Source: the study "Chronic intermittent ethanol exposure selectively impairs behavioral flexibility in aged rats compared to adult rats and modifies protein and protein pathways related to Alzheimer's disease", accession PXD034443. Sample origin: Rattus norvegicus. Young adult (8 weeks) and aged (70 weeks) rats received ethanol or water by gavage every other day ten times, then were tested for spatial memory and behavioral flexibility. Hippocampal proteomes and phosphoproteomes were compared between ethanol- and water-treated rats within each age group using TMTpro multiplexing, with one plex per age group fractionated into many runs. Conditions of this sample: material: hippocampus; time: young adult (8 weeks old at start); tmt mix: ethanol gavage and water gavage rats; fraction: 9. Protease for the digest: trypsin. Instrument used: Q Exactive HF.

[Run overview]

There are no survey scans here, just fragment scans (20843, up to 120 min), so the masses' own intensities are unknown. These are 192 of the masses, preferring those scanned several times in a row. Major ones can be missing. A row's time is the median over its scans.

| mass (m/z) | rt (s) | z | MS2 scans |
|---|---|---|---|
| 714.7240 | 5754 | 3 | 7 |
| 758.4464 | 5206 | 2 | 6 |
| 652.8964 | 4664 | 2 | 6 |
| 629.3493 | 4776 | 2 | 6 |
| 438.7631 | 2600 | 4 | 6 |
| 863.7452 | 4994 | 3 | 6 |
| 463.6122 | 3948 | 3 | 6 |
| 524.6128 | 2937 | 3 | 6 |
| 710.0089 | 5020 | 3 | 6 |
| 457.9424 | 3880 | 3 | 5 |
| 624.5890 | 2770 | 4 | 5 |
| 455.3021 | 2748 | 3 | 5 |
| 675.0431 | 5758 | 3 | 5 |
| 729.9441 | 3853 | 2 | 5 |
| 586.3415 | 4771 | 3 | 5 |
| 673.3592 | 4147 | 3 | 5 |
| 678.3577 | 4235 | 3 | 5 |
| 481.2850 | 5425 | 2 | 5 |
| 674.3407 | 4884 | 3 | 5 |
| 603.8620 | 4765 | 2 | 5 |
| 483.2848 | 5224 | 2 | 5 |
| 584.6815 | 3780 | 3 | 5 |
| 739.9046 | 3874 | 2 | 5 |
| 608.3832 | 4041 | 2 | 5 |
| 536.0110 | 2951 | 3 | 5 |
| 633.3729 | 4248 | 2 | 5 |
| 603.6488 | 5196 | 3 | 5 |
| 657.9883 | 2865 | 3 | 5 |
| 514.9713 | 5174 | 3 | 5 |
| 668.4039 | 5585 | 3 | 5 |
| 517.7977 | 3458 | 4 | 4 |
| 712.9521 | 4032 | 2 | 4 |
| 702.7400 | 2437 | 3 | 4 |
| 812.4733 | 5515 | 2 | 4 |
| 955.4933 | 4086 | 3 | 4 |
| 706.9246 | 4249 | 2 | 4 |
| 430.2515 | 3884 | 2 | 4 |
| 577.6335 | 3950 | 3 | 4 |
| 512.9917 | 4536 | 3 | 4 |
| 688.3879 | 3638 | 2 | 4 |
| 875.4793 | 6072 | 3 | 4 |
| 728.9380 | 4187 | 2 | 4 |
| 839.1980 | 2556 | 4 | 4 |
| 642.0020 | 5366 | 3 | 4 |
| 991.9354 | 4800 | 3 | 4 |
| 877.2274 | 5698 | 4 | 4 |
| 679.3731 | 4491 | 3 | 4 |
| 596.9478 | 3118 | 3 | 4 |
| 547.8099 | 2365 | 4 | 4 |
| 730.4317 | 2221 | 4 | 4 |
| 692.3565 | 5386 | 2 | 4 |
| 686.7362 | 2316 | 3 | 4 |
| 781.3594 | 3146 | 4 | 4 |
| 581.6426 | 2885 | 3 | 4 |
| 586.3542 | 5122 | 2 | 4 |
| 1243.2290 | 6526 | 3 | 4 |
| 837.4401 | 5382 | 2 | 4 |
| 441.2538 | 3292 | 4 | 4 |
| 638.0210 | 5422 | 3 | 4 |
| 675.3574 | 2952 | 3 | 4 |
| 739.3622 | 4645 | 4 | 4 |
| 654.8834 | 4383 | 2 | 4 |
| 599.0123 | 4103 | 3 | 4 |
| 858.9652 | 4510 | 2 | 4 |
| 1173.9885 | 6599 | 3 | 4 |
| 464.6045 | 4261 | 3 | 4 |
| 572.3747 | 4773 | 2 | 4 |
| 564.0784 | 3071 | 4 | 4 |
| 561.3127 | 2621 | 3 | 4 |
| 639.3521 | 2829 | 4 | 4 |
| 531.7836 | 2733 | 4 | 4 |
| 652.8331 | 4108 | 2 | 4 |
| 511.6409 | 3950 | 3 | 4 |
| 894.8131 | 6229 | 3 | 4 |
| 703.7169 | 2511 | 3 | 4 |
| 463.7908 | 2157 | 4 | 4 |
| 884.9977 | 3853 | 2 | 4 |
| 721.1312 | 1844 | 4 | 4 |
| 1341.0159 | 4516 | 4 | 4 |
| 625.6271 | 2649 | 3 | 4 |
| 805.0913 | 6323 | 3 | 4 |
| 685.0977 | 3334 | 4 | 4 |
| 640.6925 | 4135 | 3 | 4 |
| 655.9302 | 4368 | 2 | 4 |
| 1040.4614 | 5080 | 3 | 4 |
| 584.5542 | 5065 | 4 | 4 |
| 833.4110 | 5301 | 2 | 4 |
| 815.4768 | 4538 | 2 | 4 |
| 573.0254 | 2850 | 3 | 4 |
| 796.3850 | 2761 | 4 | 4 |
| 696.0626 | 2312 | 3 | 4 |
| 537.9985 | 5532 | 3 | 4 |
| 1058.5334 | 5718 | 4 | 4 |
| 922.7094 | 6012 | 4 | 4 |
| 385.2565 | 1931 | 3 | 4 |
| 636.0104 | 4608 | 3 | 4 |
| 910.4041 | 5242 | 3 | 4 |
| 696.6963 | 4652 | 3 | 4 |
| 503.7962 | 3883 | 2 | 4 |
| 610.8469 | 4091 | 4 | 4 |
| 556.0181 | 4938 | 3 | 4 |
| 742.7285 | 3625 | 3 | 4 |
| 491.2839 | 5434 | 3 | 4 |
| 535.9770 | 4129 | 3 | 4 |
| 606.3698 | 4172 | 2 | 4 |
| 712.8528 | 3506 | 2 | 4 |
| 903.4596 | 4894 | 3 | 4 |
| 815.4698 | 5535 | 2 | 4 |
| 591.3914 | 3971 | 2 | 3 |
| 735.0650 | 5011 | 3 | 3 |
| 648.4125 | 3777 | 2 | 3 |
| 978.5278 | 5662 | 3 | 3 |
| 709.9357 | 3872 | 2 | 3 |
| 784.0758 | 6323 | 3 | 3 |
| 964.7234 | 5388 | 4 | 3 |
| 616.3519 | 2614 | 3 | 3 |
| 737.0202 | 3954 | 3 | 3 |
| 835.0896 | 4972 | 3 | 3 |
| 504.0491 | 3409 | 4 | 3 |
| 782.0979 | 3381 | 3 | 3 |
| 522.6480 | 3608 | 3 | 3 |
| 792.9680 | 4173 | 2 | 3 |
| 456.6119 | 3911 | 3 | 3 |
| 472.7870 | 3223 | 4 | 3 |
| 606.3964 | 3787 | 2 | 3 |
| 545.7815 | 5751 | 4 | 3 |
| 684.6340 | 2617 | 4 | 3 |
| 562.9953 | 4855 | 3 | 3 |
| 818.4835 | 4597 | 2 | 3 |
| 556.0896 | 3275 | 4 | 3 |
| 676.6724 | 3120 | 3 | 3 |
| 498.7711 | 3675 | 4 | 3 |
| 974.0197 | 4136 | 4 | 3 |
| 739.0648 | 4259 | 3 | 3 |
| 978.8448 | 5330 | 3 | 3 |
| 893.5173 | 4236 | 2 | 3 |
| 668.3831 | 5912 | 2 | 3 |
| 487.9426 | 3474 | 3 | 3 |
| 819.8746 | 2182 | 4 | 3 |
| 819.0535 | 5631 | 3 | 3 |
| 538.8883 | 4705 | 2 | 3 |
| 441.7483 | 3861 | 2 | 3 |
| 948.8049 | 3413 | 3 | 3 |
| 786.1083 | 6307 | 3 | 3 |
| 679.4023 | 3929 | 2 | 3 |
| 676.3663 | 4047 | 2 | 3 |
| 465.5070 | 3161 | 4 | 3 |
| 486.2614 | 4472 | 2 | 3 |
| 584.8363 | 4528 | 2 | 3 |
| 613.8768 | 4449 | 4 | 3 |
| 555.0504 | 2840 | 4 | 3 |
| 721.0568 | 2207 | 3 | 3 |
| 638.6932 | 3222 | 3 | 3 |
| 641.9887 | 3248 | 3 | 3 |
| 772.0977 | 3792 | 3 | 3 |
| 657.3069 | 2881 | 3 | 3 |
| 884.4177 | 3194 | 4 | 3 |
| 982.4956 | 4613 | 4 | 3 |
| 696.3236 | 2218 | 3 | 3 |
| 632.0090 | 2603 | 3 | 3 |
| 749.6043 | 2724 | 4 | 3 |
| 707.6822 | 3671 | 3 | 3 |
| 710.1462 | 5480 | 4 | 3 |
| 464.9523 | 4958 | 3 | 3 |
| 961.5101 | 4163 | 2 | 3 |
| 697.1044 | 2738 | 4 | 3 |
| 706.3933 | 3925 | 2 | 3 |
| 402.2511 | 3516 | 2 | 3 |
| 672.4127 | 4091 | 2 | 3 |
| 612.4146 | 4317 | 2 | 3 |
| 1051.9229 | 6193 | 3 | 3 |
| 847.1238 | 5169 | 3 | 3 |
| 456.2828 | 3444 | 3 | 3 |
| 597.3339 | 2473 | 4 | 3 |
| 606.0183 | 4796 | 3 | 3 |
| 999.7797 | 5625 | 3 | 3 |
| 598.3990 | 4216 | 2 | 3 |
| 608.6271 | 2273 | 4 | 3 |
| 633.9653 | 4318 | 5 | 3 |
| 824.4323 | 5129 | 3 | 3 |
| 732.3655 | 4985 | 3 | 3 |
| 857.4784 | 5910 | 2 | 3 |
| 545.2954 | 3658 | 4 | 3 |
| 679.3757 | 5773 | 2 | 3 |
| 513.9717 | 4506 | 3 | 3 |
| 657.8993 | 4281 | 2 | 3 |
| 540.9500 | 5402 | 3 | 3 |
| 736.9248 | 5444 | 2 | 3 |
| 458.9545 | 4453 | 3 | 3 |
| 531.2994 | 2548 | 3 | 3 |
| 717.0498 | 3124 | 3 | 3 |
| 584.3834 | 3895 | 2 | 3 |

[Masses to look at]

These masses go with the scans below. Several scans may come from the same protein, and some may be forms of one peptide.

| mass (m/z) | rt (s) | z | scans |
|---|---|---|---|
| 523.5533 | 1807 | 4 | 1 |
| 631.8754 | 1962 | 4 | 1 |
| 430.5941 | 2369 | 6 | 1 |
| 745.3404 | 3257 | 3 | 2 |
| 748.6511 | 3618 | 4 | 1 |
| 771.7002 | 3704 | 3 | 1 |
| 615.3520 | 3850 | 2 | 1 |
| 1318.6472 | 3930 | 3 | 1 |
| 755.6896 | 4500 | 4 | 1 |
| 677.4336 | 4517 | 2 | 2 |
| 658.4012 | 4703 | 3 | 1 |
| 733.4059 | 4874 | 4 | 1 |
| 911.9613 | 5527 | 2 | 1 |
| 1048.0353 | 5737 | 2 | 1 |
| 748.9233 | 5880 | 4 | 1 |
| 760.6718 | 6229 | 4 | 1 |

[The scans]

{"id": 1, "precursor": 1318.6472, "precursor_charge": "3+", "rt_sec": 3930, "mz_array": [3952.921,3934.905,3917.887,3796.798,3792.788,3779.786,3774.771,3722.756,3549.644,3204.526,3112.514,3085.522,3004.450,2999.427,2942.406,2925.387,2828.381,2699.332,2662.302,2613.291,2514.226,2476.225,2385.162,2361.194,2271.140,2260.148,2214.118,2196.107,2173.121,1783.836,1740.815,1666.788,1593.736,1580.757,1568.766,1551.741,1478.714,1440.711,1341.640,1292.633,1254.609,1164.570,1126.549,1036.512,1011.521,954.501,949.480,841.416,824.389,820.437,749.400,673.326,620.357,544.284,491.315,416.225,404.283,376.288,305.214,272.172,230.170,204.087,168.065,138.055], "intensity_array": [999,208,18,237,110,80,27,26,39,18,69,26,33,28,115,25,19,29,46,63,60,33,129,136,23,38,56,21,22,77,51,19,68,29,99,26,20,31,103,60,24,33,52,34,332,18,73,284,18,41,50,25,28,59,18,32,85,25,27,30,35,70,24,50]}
Fragment matches:
272.172  y2
416.225  y4
544.284  y5
673.326  y6
841.416  y8
954.501  y9
1011.521  y10
1126.549  y11
1254.609  y12
1341.640  y13
1440.711  y14
1568.766  y15
1740.815  y17
2173.121  y18
2260.148  y19
2361.194  y20
2476.225  y21
2662.302  y22
404.283  b1
491.315  b2
620.357  b3
749.400  b4
820.437  b5
949.480  b6
1036.512  b7
1164.570  b8
1292.633  b9
1478.714  b10
1593.736  b11
2214.118  b14
2271.140  b15
2514.226  b17
2613.291  b18
2828.381  b20
3779.786  b30
824.389  y8-NH3
1551.741  y15-NH3
2196.107  b14-H2O
2925.387  b21-H2O
376.288  a1
305.214  tag ion
Hits: {"(+304.21)-VSEEAESQQWDTSK(+304.21)GDQVSQN(+0.98)GLPAEQGSPR": 0.99}

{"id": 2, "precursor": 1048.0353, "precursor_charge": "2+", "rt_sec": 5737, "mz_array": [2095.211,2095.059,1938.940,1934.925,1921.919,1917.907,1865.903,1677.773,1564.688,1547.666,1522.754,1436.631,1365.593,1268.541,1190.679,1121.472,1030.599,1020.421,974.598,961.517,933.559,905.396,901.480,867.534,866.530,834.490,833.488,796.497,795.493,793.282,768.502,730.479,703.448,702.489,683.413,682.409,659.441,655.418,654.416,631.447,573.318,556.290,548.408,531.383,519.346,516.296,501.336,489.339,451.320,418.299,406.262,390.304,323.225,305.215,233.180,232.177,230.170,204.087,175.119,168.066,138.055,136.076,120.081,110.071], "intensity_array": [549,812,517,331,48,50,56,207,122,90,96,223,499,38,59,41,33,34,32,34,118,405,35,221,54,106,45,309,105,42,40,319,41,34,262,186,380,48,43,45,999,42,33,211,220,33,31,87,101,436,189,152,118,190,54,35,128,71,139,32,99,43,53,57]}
Fragment matches:
175.119  y1
516.296  y4
573.318  y5
905.396  y8
1020.421  y9
1121.472  y10
1268.541  y11
1365.593  y12
1436.631  y13
1564.688  y14
1677.773  y15
418.299  b1
531.383  b2
659.441  b3
730.479  b4
974.598  b6
1190.679  b8
1522.754  b11
556.290  y5-NH3
1547.666  y14-NH3
390.304  a1
631.447  a3
2095.059  prec
120.081  imm. F
305.215  tag ion
Hits: {"(+304.21)-LLQAPFTDC(+57.02)GDGPMLR": 0.99}

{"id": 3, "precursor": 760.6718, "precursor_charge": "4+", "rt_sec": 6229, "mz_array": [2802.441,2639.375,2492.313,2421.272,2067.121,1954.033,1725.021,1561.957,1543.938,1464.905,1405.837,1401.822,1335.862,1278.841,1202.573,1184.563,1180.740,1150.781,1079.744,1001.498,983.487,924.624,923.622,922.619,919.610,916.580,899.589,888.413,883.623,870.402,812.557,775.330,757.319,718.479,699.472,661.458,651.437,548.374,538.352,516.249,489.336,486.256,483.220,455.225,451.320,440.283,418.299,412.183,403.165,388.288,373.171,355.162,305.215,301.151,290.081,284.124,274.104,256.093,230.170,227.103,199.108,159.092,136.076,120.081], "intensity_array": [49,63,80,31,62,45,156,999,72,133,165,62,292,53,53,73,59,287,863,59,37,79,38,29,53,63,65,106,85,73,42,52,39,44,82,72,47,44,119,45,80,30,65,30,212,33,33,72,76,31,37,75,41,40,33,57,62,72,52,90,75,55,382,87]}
Fragment matches:
451.320  y1
883.623  y2
1079.744  y4
1150.781  y5
1278.841  y6
1335.862  y7
1464.905  y8
1561.957  y9
1725.021  y10
274.104  b3
373.171  b4
486.256  b5
775.330  b7
888.413  b8
1001.498  b9
1202.573  b11
1543.938  y9-H2O
256.093  b3-H2O
355.162  b4-H2O
757.319  b7-H2O
870.402  b8-H2O
983.487  b9-H2O
1184.563  b11-H2O
199.108  int(PE-CO)
227.103  int(PE)
284.124  int(PEG)
290.081  int(C(+57.02)E)
403.165  int(LC(+57.02)E)
412.183  int(PEGQ)
483.220  int(PEGQA)
516.249  int(LC(+57.02)EL)
136.076  imm. Y
305.215  tag ion
Hits: {"DGTVLC(+57.02)ELINSLYPEGQAPVK(+304.21)K(+304.21)": 0.99}

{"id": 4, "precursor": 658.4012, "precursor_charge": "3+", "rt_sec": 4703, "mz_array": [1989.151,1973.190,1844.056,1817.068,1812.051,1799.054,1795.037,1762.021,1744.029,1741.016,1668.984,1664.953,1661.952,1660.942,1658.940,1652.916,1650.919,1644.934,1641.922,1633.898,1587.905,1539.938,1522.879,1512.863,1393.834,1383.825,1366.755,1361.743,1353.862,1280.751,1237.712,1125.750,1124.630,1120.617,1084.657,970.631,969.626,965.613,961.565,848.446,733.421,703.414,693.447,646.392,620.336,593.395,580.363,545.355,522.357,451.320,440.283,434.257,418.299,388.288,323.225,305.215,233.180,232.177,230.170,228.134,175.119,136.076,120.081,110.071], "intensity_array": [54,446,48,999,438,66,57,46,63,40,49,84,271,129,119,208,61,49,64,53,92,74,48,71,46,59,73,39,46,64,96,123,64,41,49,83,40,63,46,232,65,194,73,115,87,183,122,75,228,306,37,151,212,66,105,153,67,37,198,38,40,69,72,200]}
Fragment matches:
451.320  y1
580.363  y2
693.447  y3
1125.750  y4
1353.862  y6
1539.938  y7
434.257  b1
620.336  b2
733.421  b3
848.446  b4
1280.751  b5
1393.834  b6
1522.879  b7
1973.190  prec
305.215  tag ion
Hits: {"(+304.21)-EWLDK(+304.21)IEK(+304.21)": 0.99}

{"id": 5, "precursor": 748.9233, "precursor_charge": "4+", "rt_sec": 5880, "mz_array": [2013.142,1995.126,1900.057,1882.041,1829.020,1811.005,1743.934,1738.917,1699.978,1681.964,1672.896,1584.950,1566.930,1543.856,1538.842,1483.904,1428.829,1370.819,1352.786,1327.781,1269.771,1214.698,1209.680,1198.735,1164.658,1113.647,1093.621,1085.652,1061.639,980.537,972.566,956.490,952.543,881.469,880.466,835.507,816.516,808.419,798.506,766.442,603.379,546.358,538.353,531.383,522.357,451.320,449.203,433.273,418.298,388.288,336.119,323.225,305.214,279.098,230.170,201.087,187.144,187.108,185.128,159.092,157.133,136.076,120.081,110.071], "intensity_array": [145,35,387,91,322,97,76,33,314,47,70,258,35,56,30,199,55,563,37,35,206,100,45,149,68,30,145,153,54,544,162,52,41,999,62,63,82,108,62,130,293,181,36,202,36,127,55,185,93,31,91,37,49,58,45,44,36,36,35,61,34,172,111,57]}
Fragment matches:
451.320  y1
835.507  y4
972.566  y5
1085.652  y6
1198.735  y7
1269.771  y8
1370.819  y9
1483.904  y10
1584.950  y11
1699.978  y12
1829.020  y13
1900.057  y14
2013.142  y15
433.273  b1
546.358  b2
603.379  b3
766.442  b4
881.469  b5
980.537  b6
1093.621  b7
1164.658  b8
1566.930  y11-H2O
1681.964  y12-H2O
1811.005  y13-H2O
1882.041  y14-H2O
1995.126  y15-H2O
952.543  a6
157.133  int(LA-CO)
185.128  int(LA)
201.087  int(AE)
279.098  int(YD)
336.119  int(GYD)
449.203  int(IGYD)
110.071  imm. H
136.076  imm. Y
305.214  tag ion
Hits: {"(+304.21)-QIGYDVLAEDTITALLHNNRK(+304.21)": 0.99}

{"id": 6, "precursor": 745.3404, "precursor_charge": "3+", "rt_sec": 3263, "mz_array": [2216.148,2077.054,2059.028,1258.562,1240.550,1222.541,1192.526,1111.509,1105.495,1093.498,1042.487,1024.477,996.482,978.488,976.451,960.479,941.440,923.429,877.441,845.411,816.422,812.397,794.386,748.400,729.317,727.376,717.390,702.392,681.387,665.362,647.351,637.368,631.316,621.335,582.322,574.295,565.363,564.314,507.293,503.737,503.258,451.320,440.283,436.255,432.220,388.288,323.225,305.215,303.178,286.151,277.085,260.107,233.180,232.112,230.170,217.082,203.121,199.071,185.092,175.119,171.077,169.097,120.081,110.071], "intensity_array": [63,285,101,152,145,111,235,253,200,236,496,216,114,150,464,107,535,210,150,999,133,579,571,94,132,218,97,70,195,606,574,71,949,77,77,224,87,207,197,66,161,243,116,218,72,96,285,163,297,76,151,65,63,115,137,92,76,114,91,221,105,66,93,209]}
Fragment matches:
175.119  y1
303.178  y2
432.220  y3
503.258  y4
574.295  y5
631.316  y6
845.411  y8
976.451  y9
1105.495  y10
1192.526  y11
436.255  b1
507.293  b2
564.314  b3
665.362  b4
812.397  b5
941.440  b6
1042.487  b7
1258.562  b9
286.151  y2-NH3
729.317  y7-NH3
647.351  b4-H2O
748.400  b5-CH4SO
794.386  b5-H2O
877.441  b6-CH4SO
923.429  b6-H2O
978.488  b7-CH4SO
1024.477  b7-H2O
1111.509  b8-H2O
1240.550  b9-H2O
637.368  a4
199.071  int(SE-H2O)
217.082  int(SE)
277.085  int(M(+15.99)E)
305.215  tag ion
Hits: {"(+304.21)-MAGTM(+15.99)ETSEMVN(+0.98)GAAEQR": 0.99}

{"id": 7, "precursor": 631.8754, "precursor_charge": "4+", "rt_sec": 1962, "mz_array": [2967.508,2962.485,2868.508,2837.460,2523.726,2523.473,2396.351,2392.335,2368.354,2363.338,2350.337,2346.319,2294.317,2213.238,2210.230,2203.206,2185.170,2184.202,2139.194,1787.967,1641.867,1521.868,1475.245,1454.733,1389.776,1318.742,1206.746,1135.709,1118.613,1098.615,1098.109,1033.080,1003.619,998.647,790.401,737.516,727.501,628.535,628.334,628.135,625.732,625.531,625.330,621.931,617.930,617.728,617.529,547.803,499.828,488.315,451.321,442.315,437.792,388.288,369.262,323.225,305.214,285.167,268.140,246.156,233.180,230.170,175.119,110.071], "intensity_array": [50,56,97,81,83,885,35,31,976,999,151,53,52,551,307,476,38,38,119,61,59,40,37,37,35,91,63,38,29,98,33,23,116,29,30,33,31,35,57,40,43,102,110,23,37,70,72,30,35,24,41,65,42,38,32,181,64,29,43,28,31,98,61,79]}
Fragment matches:
451.321  y1
442.315  y2++
998.647  y3
499.828  y3++
1135.709  y4
1206.746  y5
1521.868  y7
1787.967  y9
737.516  b1
369.262  b1++
437.792  b2++
1003.619  b3
1318.742  b5
1389.776  b6
1641.867  b8
110.071  imm. H
305.214  tag ion
Hits: {"(+304.21)-K(+304.21)HEWEAHN(+0.98)K(+304.21)K(+304.21)": 0.90}

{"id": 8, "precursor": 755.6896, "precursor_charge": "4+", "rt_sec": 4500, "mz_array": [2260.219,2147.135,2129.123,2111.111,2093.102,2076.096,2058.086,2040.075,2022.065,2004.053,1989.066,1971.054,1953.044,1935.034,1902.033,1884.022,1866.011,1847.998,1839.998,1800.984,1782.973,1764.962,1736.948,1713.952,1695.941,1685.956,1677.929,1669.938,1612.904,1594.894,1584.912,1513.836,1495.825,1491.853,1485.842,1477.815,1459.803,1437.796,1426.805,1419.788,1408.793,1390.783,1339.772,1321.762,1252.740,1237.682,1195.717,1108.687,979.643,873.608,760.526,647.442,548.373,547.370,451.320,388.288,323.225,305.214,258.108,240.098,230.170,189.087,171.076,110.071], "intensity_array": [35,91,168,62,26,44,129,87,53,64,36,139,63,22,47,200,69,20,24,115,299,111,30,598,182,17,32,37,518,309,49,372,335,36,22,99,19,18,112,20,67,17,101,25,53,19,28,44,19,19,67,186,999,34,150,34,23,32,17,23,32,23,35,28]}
Fragment matches:
451.320  y1
548.373  y2
647.442  y3
760.526  y4
873.608  y5
979.643  b3
1108.687  b4
1195.717  b5
1252.740  b6
1339.772  b7
1426.805  b8
1513.836  b9
1612.904  b10
1713.952  b11
1800.984  b12
1902.033  b13
1989.066  b14
2076.096  b15
2147.135  b16
2260.219  b17
1321.762  b7-H2O
1408.793  b8-H2O
1495.825  b9-H2O
1594.894  b10-H2O
1695.941  b11-H2O
1782.973  b12-H2O
1884.022  b13-H2O
1971.054  b14-H2O
2058.086  b15-H2O
2129.123  b16-H2O
1485.842  a9
1584.912  a10
1685.956  a11
171.076  int(TS-H2O)
189.087  int(TS)
305.214  tag ion
Hits: {"(+304.21)-K(+304.21)LEESGSSSVTSTSSALIVPK(+304.21)": 0.99}

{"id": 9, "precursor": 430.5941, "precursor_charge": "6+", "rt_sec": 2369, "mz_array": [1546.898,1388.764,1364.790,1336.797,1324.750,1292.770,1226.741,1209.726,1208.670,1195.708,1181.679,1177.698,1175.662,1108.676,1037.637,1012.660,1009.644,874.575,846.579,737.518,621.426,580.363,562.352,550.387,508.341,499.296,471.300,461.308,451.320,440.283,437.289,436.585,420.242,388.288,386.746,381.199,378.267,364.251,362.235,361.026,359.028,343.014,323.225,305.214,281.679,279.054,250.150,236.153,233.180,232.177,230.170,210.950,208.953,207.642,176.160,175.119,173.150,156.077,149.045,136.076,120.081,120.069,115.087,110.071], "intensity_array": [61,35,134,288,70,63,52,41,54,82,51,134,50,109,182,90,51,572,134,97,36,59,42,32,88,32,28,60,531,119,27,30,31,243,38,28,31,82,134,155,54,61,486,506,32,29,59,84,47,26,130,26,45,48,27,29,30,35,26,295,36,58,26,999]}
Fragment matches:
451.320  y1
580.363  y2
1012.660  y3
737.518  b1
874.575  b2
1037.637  b3
1108.676  b4
1195.708  b5
1324.750  b6
562.352  y2-H2O
281.679  y2-H2O++
1177.698  b5-H2O
846.579  a2
1009.644  a3
110.071  imm. H
136.076  imm. Y
305.214  tag ion
Hits: {"(+304.21)-K(+304.21)HYASEEIK(+304.21)EK(+304.21)": 0.98}

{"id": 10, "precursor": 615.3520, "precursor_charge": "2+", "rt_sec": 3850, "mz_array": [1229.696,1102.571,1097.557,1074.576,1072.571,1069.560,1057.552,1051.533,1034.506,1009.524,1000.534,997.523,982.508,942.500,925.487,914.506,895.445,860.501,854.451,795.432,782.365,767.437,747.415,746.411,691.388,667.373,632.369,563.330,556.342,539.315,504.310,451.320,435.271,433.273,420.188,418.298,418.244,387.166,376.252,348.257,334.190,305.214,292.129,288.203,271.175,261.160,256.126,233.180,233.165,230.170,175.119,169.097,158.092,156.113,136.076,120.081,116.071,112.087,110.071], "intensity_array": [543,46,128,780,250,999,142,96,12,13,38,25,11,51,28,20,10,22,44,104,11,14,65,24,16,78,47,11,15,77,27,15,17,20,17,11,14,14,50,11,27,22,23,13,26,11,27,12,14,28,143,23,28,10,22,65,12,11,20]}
Fragment matches:
175.119  y1
288.203  y2
435.271  y3
563.330  y4
691.388  y5
854.451  y6
376.252  b1
539.315  b2
667.373  b3
795.432  b4
942.500  b5
158.092  y1-NH3
271.175  y2-NH3
418.244  y3-NH3
348.257  a1
767.437  a4
914.506  a5
1229.696  prec
112.087  imm. R-NH3
120.081  imm. F
136.076  imm. Y
305.214  tag ion
Hits: {"(+304.21)-AYQQFLR": 0.99}

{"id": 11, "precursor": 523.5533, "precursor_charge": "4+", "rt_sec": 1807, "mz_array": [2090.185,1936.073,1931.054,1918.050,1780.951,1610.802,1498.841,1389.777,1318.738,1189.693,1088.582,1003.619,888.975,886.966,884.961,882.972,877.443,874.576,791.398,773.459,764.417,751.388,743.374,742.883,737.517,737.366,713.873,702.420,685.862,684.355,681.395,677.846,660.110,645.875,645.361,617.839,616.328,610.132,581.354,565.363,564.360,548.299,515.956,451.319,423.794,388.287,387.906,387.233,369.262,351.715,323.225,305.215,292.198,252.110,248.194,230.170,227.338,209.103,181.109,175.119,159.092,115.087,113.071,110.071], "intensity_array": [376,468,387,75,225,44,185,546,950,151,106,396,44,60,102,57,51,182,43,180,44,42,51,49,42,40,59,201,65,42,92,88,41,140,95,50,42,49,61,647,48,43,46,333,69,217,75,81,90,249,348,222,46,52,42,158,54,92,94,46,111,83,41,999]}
Against scan 7, the neutral mass is about 433.29 Da lighter. Shared peaks include scan 7's b1, b1++, b3, b5, b6 and y1. Moved by the same mass: scan 7's y3 to 565.363 (y2 here), y4 to 702.420 (y3 here), y5 to 773.459 (y4 here), y7 to 1088.582 (y6 here).
Fragment matches:
451.319  y1
565.363  y2
702.420  y3
351.715  y3++
773.459  y4
387.233  y4++
1088.582  y6
677.846  y8++
737.517  b1
369.262  b1++
874.576  b2
292.198  b2+++
1003.619  b3
1189.693  b4
1318.738  b5
1389.777  b6
181.109  int(AH-CO)
209.103  int(AH)
252.110  int(HN)
110.071  imm. H
159.092  imm. W
305.215  tag ion
Hits: {"(+304.21)-K(+304.21)HEWEAHNK(+304.21)": 0.99}

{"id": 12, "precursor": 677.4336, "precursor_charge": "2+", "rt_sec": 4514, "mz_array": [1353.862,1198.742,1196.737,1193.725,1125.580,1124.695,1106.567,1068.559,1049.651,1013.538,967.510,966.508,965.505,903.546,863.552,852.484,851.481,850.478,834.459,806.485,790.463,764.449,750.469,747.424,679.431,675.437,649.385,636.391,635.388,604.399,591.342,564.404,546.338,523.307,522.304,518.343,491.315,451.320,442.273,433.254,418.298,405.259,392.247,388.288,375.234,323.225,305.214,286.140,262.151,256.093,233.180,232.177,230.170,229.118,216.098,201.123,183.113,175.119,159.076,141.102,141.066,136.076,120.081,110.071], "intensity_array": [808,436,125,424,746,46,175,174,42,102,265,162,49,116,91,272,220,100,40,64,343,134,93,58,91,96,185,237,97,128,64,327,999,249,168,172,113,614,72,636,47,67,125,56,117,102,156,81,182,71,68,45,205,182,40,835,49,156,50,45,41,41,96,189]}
Fragment matches:
451.320  y1
564.404  y2
679.431  y3
750.469  y4
863.552  y5
392.247  b1
491.315  b2
604.399  b3
675.437  b4
790.463  b5
903.546  b6
1353.862  prec
305.214  tag ion
Hits: {"(+304.21)-SVLADIK(+304.21)": 0.99}

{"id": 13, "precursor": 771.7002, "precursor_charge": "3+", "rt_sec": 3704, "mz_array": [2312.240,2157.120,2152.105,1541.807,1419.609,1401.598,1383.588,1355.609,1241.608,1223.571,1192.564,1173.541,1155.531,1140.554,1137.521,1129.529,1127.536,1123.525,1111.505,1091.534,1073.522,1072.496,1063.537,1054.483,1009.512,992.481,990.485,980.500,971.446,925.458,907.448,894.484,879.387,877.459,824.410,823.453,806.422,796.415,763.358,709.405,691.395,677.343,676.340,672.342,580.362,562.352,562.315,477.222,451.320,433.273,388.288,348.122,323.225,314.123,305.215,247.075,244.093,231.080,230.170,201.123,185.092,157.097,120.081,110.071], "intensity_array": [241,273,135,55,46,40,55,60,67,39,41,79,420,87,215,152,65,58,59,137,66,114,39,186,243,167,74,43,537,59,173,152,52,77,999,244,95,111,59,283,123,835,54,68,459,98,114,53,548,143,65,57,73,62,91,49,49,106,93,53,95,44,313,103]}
Fragment matches:
451.320  y1
580.362  y2
709.405  y3
823.453  y4
894.484  y5
1009.512  y6
1140.554  y7
1241.608  y8
433.273  b1
562.315  b2
677.343  b3
824.410  b4
971.446  b5
1072.496  b6
1173.541  b7
1419.609  b9
562.352  y2-H2O
691.395  y3-H2O
806.422  y4-NH3
877.459  y5-NH3
992.481  y6-NH3
1123.525  y7-NH3
907.448  b5-CH4SO
1054.483  b6-H2O
1155.531  b7-H2O
1355.609  b9-CH4SO
1401.598  b9-H2O
796.415  a4
244.093  int(NE)
247.075  int(MD)
348.122  int(TMD)
120.081  imm. F
305.215  tag ion
Hits: {"(+304.21)-QEDFM(+15.99)TTMDANEEK(+304.21)": 0.99}

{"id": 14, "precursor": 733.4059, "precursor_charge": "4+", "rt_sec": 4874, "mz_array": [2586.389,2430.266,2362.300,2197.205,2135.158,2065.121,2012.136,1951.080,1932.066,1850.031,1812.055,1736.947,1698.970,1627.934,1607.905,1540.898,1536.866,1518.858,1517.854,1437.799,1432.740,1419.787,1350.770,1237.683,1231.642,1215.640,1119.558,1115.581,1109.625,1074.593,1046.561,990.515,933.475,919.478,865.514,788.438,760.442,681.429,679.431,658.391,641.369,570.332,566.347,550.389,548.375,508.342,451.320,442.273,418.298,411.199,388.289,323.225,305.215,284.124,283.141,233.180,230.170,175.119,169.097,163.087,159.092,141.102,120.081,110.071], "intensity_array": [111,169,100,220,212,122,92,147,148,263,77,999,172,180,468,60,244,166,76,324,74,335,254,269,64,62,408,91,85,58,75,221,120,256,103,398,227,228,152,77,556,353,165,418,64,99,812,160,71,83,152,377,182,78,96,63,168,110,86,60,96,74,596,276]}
Fragment matches:
451.320  y1
566.347  y2
679.431  y3
865.514  y4
1540.898  y7
1627.934  y8
1698.970  y9
1812.055  y10
2012.136  y12
442.273  b1
570.332  b2
641.369  b3
788.438  b4
919.478  b5
990.515  b6
1119.558  b7
1231.642  b16-H2O++
760.442  a4
110.071  imm. H
120.081  imm. F
159.092  imm. W
305.215  tag ion
Hits: {"(+304.21)-HQAFMAELASNK(+304.21)EWLDK(+304.21)": 0.99}

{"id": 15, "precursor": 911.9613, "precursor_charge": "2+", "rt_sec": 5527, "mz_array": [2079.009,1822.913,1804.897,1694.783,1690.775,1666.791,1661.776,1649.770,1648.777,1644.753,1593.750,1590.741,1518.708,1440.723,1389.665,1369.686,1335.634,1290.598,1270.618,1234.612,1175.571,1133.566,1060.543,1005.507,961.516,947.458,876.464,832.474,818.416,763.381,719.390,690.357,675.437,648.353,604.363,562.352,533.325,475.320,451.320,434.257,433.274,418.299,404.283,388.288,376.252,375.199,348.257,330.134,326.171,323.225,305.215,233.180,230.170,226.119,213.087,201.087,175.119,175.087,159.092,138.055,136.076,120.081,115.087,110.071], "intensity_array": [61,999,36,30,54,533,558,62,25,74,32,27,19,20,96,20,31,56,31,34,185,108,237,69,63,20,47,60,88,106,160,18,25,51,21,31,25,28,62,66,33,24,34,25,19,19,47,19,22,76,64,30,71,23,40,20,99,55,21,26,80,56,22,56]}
Fragment matches:
175.119  y1
375.199  y3
690.357  y5
818.416  y6
947.458  y7
1060.543  y8
1175.571  y9
1290.598  y10
1389.665  y11
434.257  b1
533.325  b2
648.353  b3
763.381  b4
876.464  b5
1005.507  b6
1133.566  b7
1335.634  b8
1822.913  prec
159.092  imm. W
305.215  tag ion
Hits: {"(+304.21)-EVDDLEQW(+15.99)IAER": 0.90}

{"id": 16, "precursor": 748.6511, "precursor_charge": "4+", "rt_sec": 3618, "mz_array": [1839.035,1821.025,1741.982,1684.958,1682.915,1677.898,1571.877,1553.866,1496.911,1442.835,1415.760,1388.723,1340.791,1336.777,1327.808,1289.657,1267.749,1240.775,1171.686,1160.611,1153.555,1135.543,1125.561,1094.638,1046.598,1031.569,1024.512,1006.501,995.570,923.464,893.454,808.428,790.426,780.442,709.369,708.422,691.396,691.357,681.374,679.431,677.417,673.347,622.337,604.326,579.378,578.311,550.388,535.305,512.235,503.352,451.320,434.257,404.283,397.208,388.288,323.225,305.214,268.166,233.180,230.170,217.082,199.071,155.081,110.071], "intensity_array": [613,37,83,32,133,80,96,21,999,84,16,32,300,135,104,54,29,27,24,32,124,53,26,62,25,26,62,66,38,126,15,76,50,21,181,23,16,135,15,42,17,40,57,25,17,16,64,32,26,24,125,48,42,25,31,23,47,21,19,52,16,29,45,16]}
Fragment matches:
451.320  y1
550.388  y2
679.431  y3
1240.775  y5
1327.808  y6
1442.835  y7
1571.877  y8
1684.958  y9
1741.982  y10
1839.035  y11
434.257  b1
535.305  b2
622.337  b3
709.369  b4
923.464  b6
1024.512  b7
1153.555  b8
1553.866  y8-H2O
1821.025  y11-H2O
604.326  b3-H2O
691.357  b4-H2O
790.426  b5-H2O
1006.501  b7-H2O
1135.543  b8-H2O
681.374  a4
1125.561  a8
155.081  int(PG)
199.071  int(DT-H2O)
217.082  int(DT)
268.166  int(PGL)
397.208  int(EPGL)
512.235  int(PGLED)
691.396  int(K(+304.21)EE)
305.214  tag ion
Hits: {"(+304.21)-ETSSVDTEPGLEDSK(+304.21)EEVK(+304.21)": 0.99}

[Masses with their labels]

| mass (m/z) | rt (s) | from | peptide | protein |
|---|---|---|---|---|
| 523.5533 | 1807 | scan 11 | (+304.21)-K(+304.21)HEWEAHNK(+304.21) | Sptbn1 |
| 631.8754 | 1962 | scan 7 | (+304.21)-K(+304.21)HEWEAHN(+0.98)K(+304.21)K(+304.21) | Sptbn1 |
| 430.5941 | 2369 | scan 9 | (+304.21)-K(+304.21)HYASEEIK(+304.21)EK(+304.21) | Sptbn1 |
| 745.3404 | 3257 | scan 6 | (+304.21)-MAGTM(+15.99)ETSEMVN(+0.98)GAAEQR | Sptbn1 |
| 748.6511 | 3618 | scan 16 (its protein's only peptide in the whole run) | (+304.21)-ETSSVDTEPGLEDSK(+304.21)EEVK(+304.21) | Ahi1 (rests on one peptide) |
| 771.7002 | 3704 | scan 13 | (+304.21)-QEDFM(+15.99)TTMDANEEK(+304.21) | Sptbn1 |
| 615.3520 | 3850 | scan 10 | (+304.21)-AYQQFLR | Sptbn1 |
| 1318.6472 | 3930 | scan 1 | (+304.21)-VSEEAESQQWDTSK(+304.21)GDQVSQN(+0.98)GLPAEQGSPR | Sptbn1 |
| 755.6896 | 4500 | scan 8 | (+304.21)-K(+304.21)LEESGSSSVTSTSSALIVPK(+304.21) | Atrx |
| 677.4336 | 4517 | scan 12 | (+304.21)-SVLADIK(+304.21) | Atrx |
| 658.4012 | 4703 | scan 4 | (+304.21)-EWLDK(+304.21)IEK(+304.21) | Sptbn1 |
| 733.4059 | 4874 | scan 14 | (+304.21)-HQAFMAELASNK(+304.21)EWLDK(+304.21) | Sptbn1 |
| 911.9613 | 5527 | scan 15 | (+304.21)-EVDDLEQW(+15.99)IAER | Sptbn1 |
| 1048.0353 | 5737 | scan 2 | (+304.21)-LLQAPFTDC(+57.02)GDGPMLR | Itpr1 |
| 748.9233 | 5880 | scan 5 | (+304.21)-QIGYDVLAEDTITALLHNNRK(+304.21) | Itpr1 |
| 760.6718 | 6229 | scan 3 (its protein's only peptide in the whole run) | DGTVLC(+57.02)ELINSLYPEGQAPVK(+304.21)K(+304.21) | Tagln2 (rests on one peptide) |

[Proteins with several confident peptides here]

- Scans 1, 4, 6, 7, 9, 10, 11, 13, 14 and 15: 10 peptides of Spectrin beta chain (Sptbn1, A6JQC5). These scans cover residues 1170-1176, 1211-1224, 1316-1335, 1706-1717, 1981-1991, 2109-2157 and 2206-2215 of its 2363 residues.
- Scans 2 and 5: 2 peptides of Inositol 1,4,5-trisphosphate-gated calcium channel ITPR1 (Itpr1, P29994). These scans cover residues 522-537 and 584-604 of its 2750 residues.
- Scans 8 and 12: 2 peptides of Transcriptional regulator ATRX (Atrx, A0A8I6GFB1). These scans cover residues 329-349 and 396-402 of its 2471 residues.